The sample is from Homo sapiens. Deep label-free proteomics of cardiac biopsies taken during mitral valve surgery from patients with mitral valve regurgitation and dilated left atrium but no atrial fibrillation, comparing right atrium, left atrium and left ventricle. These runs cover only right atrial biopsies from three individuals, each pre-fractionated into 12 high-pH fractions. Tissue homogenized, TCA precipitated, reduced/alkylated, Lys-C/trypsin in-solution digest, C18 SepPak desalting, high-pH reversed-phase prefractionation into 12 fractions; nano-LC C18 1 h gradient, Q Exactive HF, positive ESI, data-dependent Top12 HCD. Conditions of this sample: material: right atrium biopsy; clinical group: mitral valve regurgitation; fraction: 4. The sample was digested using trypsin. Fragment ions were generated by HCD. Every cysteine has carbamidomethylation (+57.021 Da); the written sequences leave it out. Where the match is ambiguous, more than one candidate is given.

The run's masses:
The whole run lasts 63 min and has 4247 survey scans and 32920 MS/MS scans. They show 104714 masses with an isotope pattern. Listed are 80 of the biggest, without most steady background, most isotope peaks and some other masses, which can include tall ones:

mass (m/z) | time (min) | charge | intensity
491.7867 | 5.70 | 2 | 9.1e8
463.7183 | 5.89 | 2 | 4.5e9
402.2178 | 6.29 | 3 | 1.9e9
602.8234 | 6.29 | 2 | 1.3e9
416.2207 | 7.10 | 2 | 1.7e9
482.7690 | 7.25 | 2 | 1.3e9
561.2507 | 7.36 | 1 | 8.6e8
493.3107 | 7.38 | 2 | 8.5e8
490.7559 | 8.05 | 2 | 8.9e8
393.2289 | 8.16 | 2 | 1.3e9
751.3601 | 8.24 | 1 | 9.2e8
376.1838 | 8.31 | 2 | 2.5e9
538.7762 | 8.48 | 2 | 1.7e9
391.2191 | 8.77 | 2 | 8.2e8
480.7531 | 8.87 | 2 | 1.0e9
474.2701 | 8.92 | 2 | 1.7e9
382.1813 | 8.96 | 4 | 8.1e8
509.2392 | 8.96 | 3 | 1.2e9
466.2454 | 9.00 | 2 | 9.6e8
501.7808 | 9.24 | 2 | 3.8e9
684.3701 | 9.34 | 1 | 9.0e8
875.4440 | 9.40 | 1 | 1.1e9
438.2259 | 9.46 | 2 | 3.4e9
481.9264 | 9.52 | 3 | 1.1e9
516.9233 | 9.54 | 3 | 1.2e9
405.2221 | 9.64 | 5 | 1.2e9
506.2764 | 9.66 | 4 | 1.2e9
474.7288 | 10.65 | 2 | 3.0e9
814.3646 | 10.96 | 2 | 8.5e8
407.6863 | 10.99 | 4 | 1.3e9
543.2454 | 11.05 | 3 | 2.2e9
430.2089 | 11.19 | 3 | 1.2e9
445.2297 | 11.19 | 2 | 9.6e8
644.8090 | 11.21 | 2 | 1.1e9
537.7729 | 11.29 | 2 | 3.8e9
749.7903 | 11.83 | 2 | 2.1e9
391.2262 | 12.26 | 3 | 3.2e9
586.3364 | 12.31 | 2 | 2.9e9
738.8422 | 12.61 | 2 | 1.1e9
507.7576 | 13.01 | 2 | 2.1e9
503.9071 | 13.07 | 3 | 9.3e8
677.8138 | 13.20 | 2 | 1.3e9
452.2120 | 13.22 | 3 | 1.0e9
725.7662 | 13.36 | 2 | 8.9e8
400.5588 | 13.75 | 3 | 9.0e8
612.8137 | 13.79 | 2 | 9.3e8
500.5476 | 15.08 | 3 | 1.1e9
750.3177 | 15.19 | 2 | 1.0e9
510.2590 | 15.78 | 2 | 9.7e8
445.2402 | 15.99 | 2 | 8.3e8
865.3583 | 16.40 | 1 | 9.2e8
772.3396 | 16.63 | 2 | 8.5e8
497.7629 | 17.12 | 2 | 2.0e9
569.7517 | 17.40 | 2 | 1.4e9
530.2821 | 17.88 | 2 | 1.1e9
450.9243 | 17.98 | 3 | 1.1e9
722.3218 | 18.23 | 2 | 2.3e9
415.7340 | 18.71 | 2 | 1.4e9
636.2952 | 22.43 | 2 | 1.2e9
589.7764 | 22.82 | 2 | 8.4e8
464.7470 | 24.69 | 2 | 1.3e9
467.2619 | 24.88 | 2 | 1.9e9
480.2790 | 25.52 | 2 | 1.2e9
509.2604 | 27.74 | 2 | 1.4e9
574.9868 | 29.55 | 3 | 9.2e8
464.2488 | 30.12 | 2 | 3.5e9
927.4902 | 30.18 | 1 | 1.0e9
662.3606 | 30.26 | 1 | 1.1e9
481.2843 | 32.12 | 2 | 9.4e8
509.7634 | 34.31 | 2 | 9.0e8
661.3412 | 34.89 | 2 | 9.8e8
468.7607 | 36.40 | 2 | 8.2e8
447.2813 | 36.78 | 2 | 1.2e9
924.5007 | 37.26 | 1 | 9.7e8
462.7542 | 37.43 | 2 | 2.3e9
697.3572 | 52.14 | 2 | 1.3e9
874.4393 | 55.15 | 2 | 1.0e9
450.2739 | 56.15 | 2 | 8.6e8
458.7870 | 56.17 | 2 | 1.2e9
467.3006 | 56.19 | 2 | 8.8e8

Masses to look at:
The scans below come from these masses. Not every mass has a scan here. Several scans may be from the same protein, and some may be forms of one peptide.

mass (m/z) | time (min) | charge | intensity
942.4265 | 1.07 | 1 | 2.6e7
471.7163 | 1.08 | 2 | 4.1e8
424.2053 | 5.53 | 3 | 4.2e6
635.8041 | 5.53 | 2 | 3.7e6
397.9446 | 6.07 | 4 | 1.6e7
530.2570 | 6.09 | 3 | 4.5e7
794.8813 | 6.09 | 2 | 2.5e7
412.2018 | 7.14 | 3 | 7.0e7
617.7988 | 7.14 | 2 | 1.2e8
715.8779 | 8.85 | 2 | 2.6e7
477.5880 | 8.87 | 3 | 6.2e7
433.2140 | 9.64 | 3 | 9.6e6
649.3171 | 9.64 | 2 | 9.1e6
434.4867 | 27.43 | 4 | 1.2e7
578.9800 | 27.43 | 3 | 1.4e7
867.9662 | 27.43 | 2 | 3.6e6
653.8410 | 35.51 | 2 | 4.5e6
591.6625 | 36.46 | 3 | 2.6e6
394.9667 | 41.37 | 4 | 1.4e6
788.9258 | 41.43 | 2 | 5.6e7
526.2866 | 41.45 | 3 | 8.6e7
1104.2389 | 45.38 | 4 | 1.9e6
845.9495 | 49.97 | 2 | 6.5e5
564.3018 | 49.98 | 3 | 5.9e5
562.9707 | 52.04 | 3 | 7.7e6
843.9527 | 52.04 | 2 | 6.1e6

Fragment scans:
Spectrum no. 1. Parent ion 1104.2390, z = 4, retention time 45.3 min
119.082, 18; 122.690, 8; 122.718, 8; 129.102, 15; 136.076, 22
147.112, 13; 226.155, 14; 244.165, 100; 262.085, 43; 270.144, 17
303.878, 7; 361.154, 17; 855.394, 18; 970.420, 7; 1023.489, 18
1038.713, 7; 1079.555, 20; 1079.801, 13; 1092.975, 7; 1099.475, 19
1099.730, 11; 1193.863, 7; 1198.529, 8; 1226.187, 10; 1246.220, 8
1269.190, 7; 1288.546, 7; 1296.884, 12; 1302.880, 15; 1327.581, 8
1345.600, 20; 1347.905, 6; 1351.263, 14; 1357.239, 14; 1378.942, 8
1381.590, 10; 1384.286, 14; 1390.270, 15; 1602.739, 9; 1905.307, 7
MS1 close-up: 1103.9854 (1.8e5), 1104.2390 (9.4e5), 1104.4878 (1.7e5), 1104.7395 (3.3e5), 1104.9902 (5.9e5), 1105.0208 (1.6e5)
Top candidate: unidentified

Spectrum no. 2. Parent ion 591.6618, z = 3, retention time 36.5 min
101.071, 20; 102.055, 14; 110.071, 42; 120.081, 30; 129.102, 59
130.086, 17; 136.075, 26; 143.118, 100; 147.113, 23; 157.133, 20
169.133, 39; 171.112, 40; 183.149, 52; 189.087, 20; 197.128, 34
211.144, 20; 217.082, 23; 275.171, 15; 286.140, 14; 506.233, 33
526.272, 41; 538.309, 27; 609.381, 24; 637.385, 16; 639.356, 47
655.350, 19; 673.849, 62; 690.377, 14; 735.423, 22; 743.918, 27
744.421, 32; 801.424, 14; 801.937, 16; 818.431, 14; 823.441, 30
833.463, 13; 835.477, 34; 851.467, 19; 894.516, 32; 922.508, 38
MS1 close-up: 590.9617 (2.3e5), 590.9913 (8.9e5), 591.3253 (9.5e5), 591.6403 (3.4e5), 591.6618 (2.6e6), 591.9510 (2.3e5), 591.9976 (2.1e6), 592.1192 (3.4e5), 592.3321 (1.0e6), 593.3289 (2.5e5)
Top candidate: none found

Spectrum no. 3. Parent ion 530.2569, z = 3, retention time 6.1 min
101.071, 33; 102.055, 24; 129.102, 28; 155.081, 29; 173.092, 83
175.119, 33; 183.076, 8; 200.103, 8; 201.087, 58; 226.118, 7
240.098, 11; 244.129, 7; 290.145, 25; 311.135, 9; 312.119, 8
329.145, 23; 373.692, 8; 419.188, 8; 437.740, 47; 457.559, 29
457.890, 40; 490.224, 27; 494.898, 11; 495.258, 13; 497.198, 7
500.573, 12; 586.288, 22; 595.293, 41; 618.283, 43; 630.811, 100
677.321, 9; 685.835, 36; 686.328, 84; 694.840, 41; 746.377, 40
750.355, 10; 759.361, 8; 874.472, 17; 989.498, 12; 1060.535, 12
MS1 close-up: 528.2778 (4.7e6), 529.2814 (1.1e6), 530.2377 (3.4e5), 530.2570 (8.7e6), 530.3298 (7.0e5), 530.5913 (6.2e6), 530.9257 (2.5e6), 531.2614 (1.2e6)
Top candidate: AEQAEADKKQAEDR
Assignment confidence: secure, 99%
Assigned peaks:
imm(Q) 101.07
imm(E) 102.06
a2 173.09
y1 175.12
b2-H2O 183.08
int QA 200.10
b2 201.09
int DK 244.13
y2 290.15
b3-H2O 311.14
b3-NH3 312.12
b3 329.15
y6^2 373.69
y3 419.19
y7^2 437.74
y4 490.22
y8^2 495.26
y10-H2O^2 586.29
y10^2 595.29
y5 618.28
y11^2 630.81
y12-H2O^2 685.84
y12-NH3^2 686.33
y12^2 694.84
y6 746.38
y13-H2O^2 750.36
y13^2 759.36
y7 874.47
y8 989.50
y9 1060.54

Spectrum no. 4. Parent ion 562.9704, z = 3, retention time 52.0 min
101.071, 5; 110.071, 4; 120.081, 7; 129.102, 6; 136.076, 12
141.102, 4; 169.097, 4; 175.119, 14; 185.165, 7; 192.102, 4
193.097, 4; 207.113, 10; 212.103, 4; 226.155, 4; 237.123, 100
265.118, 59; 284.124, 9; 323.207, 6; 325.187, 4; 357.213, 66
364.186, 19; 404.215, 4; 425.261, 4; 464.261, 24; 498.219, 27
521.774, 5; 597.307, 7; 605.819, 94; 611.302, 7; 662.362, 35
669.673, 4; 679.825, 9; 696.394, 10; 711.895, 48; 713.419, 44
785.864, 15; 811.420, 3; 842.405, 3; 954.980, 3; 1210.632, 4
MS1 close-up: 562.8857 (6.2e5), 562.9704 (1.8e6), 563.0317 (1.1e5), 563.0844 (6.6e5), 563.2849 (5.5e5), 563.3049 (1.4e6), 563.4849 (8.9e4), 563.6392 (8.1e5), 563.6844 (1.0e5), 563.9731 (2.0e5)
Top candidate: TYVLPADVDPWRVR
Assignment confidence: secure, 99%
Assigned peaks:
imm(Y) 136.08
int PA-CO 141.10
int PA 169.10
y1 175.12
a2 237.12
b2 265.12
int PAD 284.12
y5^2 357.21
b3 364.19
y7^2 464.26
int PADVD 498.22
y8^2 521.77
y10-NH3^2 597.31
y10^2 605.82
y11^2 662.36
y5-NH3 696.39
y12^2 711.90
y5 713.42
y6-NH3 811.42
y10 1210.63

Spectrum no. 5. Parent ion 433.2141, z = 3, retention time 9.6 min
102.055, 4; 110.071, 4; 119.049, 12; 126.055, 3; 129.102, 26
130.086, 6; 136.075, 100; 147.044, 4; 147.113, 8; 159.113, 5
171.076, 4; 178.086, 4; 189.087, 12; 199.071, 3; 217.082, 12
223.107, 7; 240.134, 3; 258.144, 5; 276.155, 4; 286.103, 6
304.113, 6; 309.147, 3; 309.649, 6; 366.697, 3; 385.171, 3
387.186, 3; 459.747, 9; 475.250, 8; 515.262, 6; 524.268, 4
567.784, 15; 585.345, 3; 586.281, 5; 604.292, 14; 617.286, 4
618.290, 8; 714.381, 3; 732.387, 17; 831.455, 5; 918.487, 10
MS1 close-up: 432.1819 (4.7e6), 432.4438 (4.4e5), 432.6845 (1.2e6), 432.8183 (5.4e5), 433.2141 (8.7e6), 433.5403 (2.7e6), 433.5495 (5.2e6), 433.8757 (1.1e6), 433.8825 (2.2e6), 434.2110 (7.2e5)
Top candidate: YSESVKEAQEK
Assignment confidence: secure, 99%
Assigned peaks:
imm(E) 102.06
y1-H2O 129.10
y1-NH3 130.09
imm(Y) 136.08
y1 147.11
int SE-CO 189.09
int SE-H2O 199.07
int SE 217.08
a2 223.11
y2-H2O 258.14
y2 276.16
int SES-H2O 286.10
int SES 304.11
y6^2 366.70
y3-NH3 387.19
y8^2 459.75
y4 475.25
y9-H2O^2 515.26
y9^2 524.27
y10^2 567.78
y5-H2O 586.28
y5 604.29
y6-H2O 714.38
y6 732.39
y7 831.46
y8 918.49

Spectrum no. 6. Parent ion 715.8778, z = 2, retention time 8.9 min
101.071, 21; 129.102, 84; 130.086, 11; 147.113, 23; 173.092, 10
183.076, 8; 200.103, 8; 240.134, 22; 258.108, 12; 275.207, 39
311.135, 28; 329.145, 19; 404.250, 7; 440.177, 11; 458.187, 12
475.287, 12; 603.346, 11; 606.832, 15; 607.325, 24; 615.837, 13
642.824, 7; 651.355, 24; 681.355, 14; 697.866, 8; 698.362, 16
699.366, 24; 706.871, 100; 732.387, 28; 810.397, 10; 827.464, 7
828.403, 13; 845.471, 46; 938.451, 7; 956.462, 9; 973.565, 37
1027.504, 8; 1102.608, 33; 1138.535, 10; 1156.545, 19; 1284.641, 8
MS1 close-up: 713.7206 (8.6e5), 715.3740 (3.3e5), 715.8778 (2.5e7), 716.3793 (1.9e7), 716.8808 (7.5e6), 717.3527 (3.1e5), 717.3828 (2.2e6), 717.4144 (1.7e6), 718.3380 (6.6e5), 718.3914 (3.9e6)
Top candidate: EAQEKLEQAEKK
Assignment confidence: secure, 99%
Assigned peaks:
imm(Q) 101.07
y1-H2O 129.10
y1-NH3 130.09
y1 147.11
a2 173.09
b2-H2O 183.08
int AQ 200.10
int QE 258.11
y2 275.21
b3-H2O 311.14
b3 329.15
y3 404.25
b4-H2O 440.18
b4 458.19
y4 475.29
y5 603.35
y10-H2O^2 606.83
y10-NH3^2 607.33
y10^2 615.84
b11^2 642.82
y11^2 651.36
b6-H2O 681.36
b6 699.37
precursor-H2O^2 706.87
y6 732.39
b7-H2O 810.40
y7-H2O 827.46
b7 828.40
y7 845.47
b8-H2O 938.45
b8 956.46
y8 973.57
b9 1027.50
y9 1102.61
b10-H2O 1138.54
b10 1156.55
b11 1284.64

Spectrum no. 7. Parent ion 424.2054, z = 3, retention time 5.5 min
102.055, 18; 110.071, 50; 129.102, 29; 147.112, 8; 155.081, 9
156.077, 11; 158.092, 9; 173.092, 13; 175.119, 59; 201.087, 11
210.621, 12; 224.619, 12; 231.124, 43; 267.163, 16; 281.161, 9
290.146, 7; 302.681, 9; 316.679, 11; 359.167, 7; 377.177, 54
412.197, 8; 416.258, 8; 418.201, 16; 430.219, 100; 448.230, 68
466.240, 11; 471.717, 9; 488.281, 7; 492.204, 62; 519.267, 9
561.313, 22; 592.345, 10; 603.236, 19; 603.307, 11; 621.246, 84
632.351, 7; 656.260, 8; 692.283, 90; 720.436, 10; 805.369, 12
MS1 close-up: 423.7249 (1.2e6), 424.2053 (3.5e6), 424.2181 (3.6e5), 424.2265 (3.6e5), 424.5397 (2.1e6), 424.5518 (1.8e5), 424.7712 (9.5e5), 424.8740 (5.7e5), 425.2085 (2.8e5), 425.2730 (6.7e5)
Top candidate: EAKHIAEDSDR
Assignment confidence: secure, 99%
Assigned peaks:
a1 102.06
imm(H) 110.07
y1-NH3 158.09
a2 173.09
y1 175.12
b2 201.09
b4-H2O^2 224.62
b5-H2O^2 281.16
y2 290.15
b6-H2O^2 316.68
y3-H2O 359.17
y3 377.18
precursor-H2O^3 418.20
b4-H2O 448.23
b4 466.24
y8^2 471.72
y4 492.20
b5-H2O 561.31
y5-H2O 603.24
y5 621.25
b6-H2O 632.35
y6 692.28
y7 805.37

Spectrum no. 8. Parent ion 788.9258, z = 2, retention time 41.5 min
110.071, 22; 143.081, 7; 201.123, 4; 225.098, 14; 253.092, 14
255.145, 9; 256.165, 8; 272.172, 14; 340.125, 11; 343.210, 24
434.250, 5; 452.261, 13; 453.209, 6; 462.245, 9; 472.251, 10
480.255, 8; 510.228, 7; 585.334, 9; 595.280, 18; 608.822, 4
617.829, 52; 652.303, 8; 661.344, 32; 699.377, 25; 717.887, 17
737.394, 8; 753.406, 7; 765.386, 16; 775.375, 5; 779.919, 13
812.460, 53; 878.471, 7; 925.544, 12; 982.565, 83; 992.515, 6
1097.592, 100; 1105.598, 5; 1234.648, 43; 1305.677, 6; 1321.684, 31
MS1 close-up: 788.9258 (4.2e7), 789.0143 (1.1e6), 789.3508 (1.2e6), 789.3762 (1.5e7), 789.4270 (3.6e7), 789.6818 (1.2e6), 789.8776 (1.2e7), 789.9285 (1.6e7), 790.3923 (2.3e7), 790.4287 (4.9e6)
Top candidate: AALSHDGILNLEAPR
Assignment confidence: secure, 99%
Assigned peaks:
imm(H) 110.07
b2 143.08
int LS 201.12
int SH 225.10
int HD 253.09
y2-NH3 255.15
b3 256.17
y2 272.17
int SHD 340.13
y3 343.21
a5 452.26
int LSHD 453.21
b5-H2O 462.25
y4 472.25
b5 480.26
y5 585.33
b6 595.28
b12-H2O^2 608.82
b12^2 617.83
b7 652.30
y12^2 661.34
y6 699.38
y13^2 717.89
a8 737.39
y14^2 753.41
b8 765.39
precursor-H2O^2 779.92
y7 812.46
b9 878.47
y8 925.54
y9 982.57
b10 992.52
y10 1097.59
b11 1105.60
b12 1234.65
b13 1305.68
y12 1321.68

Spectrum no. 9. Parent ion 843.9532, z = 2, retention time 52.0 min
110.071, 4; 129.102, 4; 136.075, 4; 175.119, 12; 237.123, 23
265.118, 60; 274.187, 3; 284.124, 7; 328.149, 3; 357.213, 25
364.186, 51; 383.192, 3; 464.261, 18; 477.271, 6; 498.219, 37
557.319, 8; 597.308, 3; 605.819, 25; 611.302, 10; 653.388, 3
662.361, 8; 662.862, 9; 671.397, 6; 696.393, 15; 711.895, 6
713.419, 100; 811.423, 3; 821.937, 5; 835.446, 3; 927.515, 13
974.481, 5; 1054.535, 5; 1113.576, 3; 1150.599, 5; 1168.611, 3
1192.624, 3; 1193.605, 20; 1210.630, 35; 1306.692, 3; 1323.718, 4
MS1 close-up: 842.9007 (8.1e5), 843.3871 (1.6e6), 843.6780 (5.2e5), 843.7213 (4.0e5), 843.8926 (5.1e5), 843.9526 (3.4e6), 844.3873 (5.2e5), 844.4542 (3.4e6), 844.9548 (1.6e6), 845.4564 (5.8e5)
The same neutral mass as scan 4, at another charge and at about the same time. Shared peaks include scan 4's b3, y1, y5, y7^2, y10, y10^2, y11^2 and y12^2.
Top candidate: TYVLPADVDPWRVR
Assignment confidence: secure, 99%
Assigned peaks:
imm(Y) 136.08
y1 175.12
a2 237.12
b2 265.12
y2 274.19
int PAD 284.12
b3 364.19
int PADV 383.19
y7^2 464.26
b4 477.27
int PADVD 498.22
y10-NH3^2 597.31
y10^2 605.82
y11^2 662.36
y11^2 isotope 662.86
y5-NH3 696.39
y12^2 711.90
y5 713.42
y6-NH3 811.42
y7 927.52
b9 974.48
y9 1113.58
y10-H2O 1192.62
y10-NH3 1193.61
y10 1210.63
y11-NH3 1306.69
y11 1323.72

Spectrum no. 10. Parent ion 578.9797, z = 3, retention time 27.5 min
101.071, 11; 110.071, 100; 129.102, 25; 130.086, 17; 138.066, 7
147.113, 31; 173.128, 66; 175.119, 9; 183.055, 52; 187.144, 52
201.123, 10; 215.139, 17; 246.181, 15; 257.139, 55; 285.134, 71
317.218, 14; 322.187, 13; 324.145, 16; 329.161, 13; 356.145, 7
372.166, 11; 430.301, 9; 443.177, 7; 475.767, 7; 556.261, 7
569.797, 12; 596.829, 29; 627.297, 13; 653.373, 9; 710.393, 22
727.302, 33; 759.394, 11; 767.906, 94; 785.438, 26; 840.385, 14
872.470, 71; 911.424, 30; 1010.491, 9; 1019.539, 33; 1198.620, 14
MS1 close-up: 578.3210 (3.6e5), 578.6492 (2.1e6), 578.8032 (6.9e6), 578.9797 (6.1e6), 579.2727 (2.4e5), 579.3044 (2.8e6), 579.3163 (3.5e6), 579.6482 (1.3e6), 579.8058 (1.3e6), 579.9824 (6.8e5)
Top candidate: TVDNLLEVSARHPQR
Assignment confidence: secure, 99%
Assigned peaks:
imm(Q) 101.07
imm(H) 110.07
a2 173.13
y1 175.12
b2 201.12
y8^2 475.77
y10^2 596.83
y11^2 653.37
y12^2 710.39
y13-NH3^2 759.39
y13^2 767.91

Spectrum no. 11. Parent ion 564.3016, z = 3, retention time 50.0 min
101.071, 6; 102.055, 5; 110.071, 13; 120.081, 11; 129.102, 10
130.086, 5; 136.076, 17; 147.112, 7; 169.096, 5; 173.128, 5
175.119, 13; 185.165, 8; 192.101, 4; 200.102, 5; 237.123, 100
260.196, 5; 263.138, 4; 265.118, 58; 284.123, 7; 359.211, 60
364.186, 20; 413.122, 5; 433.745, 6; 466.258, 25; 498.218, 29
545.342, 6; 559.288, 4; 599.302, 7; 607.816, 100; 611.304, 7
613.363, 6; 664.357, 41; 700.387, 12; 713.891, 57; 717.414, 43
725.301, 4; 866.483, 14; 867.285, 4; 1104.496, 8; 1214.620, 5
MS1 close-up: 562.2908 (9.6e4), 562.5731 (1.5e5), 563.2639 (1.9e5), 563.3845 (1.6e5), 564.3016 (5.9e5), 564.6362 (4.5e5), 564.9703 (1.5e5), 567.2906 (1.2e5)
Relative to scan 9, this peptide measures about 3.99 Da heavier. The peaks in common include scan 9's b2, b3 and y1. Moved by the same mass, divided by the ion's charge: that scan's y5 to 717.41, y7^2 to 466.26, y10 to 1214.62, y10^2 to 607.82, y11^2 to 664.36.
Top candidate: TYVLPADVDPW[+3.9949]RVR
Assignment confidence: probable, 85%
Assigned peaks:
imm(Y) 136.08
int PA 169.10
y1 175.12
a2 237.12
int YV 263.14
b2 265.12
int PAD 284.12
y5^2 359.21
b3 364.19
y7^2 466.26
int PADVD 498.22
y9^2 559.29
y10-NH3^2 599.30
y10^2 607.82
y11^2 664.36
y5-NH3 700.39
y12^2 713.89
y5 717.41
y10 1214.62

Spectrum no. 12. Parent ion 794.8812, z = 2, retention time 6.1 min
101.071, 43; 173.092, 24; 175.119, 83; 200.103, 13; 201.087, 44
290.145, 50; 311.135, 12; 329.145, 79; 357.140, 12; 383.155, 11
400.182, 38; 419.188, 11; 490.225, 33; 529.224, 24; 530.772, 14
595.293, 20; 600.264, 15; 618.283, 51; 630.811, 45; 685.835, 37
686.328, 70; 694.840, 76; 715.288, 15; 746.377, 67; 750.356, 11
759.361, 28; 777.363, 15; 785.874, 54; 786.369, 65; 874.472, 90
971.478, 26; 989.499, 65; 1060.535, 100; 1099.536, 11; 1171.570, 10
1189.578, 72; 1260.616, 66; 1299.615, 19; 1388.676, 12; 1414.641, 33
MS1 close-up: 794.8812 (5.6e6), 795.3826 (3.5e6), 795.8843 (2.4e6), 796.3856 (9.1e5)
Same neutral mass as scan 3, in a different charge state and at about the same time. Shared peaks include that scan's y6, y7, y8, y9, y10^2, y11^2, y12^2 and y13^2.
Top candidate: AEQAEADKKQAEDR
Assignment confidence: secure, 99%
Assigned peaks:
imm(Q) 101.07
a2 173.09
y1 175.12
int QA 200.10
b2 201.09
y2 290.15
b3-H2O 311.14
b3 329.15
b4-NH3 383.16
b4 400.18
y3 419.19
y4 490.23
b5 529.22
y9^2 530.77
y10^2 595.29
b6 600.26
y5 618.28
y11^2 630.81
y12-H2O^2 685.84
y12-NH3^2 686.33
y12^2 694.84
b7 715.29
y6 746.38
y13-H2O^2 750.36
y13^2 759.36
precursor-H2O^2 785.87
precursor-NH3^2 786.37
y7 874.47
b9 971.48
y8 989.50
y9 1060.54
b10 1099.54
y10-H2O 1171.57
y10 1189.58
y11 1260.62
b12 1299.62
y12 1388.68
b13 1414.64

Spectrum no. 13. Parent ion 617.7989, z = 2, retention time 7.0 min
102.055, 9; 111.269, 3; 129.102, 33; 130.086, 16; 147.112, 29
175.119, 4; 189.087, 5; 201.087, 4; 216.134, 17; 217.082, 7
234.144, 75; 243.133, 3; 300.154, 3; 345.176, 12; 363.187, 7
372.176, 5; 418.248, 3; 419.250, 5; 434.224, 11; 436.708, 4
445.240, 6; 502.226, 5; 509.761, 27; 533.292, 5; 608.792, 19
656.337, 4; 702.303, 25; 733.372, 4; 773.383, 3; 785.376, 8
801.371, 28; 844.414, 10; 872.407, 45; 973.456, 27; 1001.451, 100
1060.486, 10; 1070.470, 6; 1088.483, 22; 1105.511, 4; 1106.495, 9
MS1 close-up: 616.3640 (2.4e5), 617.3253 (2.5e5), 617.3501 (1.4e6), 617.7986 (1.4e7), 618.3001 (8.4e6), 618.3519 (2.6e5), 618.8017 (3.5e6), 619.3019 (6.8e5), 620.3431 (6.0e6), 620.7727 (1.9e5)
Top candidate: SEERAEVAESK
Assignment confidence: secure, 99%
Assigned peaks:
imm(E) 102.06
y1-H2O 129.10
y1-NH3 130.09
y1 147.11
a2 189.09
int AE 201.09
y2-H2O 216.13
b2 217.08
y2 234.14
int AEV 300.15
y3-H2O 345.18
y3 363.19
y4 434.22
b8^2 436.71
y8^2 445.24
b4 502.23
y9^2 509.76
y5 533.29
precursor-H2O^2 608.79
b6 702.30
y7 733.37
b7 801.37
a8 844.41
b8 872.41
a9 973.46
b9 1001.45
a10 1060.49
b10-H2O 1070.47
b10 1088.48

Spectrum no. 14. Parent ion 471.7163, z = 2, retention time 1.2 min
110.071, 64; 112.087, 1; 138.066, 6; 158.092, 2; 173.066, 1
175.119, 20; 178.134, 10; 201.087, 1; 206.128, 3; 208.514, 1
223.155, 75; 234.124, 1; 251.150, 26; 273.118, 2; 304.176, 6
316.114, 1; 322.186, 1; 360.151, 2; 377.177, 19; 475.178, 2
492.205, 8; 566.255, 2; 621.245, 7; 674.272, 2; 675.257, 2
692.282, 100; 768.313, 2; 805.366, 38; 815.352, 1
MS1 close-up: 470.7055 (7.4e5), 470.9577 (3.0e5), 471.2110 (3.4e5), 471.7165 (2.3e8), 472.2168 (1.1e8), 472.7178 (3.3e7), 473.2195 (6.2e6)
Compared with scan 7, this peptide measures about 328.18 Da lighter. The peaks in common include that scan's y1, y3, y4, y5, y6 and y7.
Top candidate: HIAEDSDR
Assignment confidence: secure, 99%
Assigned peaks:
imm(H) 110.07
imm(R-NH3) 112.09
y1-NH3 158.09
y1 175.12
int AE 201.09
a2 223.16
b2 251.15
y2-NH3 273.12
b3-H2O 304.18
int AED 316.11
b3 322.19
y3-NH3 360.15
y3 377.18
y4-NH3 475.18
y4 492.21
b5 566.26
y5 621.25
y6-H2O 674.27
y6-NH3 675.26
y6 692.28
b7 768.31
y7 805.37

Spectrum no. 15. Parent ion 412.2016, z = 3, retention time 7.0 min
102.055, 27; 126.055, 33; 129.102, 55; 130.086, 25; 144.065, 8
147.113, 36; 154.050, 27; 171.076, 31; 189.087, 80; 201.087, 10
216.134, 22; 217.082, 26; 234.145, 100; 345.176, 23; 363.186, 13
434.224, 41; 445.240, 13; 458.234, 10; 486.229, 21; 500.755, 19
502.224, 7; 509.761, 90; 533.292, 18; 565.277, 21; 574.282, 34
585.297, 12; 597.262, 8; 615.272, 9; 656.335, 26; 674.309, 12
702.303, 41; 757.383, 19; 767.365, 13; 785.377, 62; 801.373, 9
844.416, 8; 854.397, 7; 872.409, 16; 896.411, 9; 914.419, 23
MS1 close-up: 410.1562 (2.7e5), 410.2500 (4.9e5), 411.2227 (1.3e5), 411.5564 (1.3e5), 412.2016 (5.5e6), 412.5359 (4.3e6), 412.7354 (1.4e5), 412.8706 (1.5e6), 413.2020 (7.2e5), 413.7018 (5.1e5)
Same neutral mass as scan 13, at another charge and at about the same time. The peaks in common include that scan's b8, y1, y2, y3, y4, y5, y8^2 and y9^2.
Top candidate: SEERAEVAESK
Assignment confidence: secure, 99%
Assigned peaks:
imm(E) 102.06
y1-H2O 129.10
y1-NH3 130.09
y1 147.11
a2 189.09
int AE 201.09
y2-H2O 216.13
b2 217.08
y2 234.15
y3-H2O 345.18
y3 363.19
y4 434.22
y8^2 445.24
int EERA 486.23
y9-H2O^2 500.76
b4 502.22
y9^2 509.76
y5 533.29
y10-H2O^2 565.28
y10^2 574.28
a6 674.31
b6 702.30
b7 801.37
a8 844.42
b8-H2O 854.40
b8 872.41

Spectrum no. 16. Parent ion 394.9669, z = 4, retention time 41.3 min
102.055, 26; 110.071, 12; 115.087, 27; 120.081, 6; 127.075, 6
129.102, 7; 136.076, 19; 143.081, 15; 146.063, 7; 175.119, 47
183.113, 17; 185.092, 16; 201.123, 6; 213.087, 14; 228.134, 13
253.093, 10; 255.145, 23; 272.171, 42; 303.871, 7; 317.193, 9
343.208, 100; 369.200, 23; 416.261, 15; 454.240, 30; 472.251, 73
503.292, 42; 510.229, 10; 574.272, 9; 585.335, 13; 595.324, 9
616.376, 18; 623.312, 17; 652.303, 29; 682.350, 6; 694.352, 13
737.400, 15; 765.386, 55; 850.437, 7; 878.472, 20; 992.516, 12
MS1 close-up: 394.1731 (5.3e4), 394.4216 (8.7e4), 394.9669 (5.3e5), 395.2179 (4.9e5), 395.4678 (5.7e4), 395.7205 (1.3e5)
Same neutral mass as scan 8, in a different charge state and at about the same time. Recurring here: that scan's b7, b8, b9, b10, y2, y3, y4 and y5.
Top candidate: AALSHDGILNLEAPR
Assignment confidence: secure, 99%
Assigned peaks:
imm(E) 102.06
imm(H) 110.07
a2 115.09
b2 143.08
y1 175.12
int LS-H2O 183.11
int LS 201.12
int LN 228.13
int HD 253.09
y2-NH3 255.15
y2 272.17
y3 343.21
y4-H2O 454.24
y4 472.25
y5 585.34
b7 652.30
y6-NH3 682.35
b8 765.39
b9 878.47
b10 992.52

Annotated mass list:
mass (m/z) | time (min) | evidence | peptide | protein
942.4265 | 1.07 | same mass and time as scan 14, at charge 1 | HIAEDSDR | TPM2
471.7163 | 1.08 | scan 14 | HIAEDSDR | TPM2
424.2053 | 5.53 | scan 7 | EAKHIAEDSDR | TPM2
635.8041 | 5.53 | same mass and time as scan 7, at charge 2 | EAKHIAEDSDR | TPM2
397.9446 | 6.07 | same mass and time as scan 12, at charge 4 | AEQAEADKKQAEDR | TPM2
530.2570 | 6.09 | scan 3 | AEQAEADKKQAEDR | TPM2
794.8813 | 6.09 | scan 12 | AEQAEADKKQAEDR | TPM2
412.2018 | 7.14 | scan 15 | SEERAEVAESK | TPM2
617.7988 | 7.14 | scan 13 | SEERAEVAESK | TPM2
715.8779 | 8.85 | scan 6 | EAQEKLEQAEKK | TPM2
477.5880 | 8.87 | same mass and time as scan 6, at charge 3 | EAQEKLEQAEKK | TPM2
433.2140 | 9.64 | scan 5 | YSESVKEAQEK | TPM2
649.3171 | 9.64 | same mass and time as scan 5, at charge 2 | YSESVKEAQEK | TPM2
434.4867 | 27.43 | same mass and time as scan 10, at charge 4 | TVDNLLEVSARHPQR | HSPB2
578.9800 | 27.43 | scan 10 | TVDNLLEVSARHPQR | HSPB2
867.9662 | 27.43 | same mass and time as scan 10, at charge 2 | TVDNLLEVSARHPQR | HSPB2
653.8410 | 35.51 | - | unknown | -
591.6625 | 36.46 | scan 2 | unknown | -
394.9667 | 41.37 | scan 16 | AALSHDGILNLEAPR | HSPB2
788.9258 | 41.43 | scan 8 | AALSHDGILNLEAPR | HSPB2
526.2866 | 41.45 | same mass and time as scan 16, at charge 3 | AALSHDGILNLEAPR | HSPB2
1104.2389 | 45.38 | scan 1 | unknown | -
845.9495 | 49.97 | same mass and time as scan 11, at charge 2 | TYVLPADVDPW[+3.9949]RVR | HSPB2
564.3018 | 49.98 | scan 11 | TYVLPADVDPW[+3.9949]RVR | HSPB2
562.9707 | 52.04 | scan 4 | TYVLPADVDPWRVR | HSPB2
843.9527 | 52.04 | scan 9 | TYVLPADVDPWRVR | HSPB2

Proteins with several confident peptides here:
- Scans 3, 5, 6, 7, 12, 13, 14 and 15: 6 peptides of Tropomyosin beta chain (TPM2, P07951). These scans cover residues 22-35, 60-77, 150-160 and 179-189 of its 284 residues.
- Scans 4, 8, 9, 10, 11 and 16: 3 peptides of Heat shock protein beta-2 (HSPB2, Q16082). These scans cover residues 92-106 and 120-148 of its 182 residues.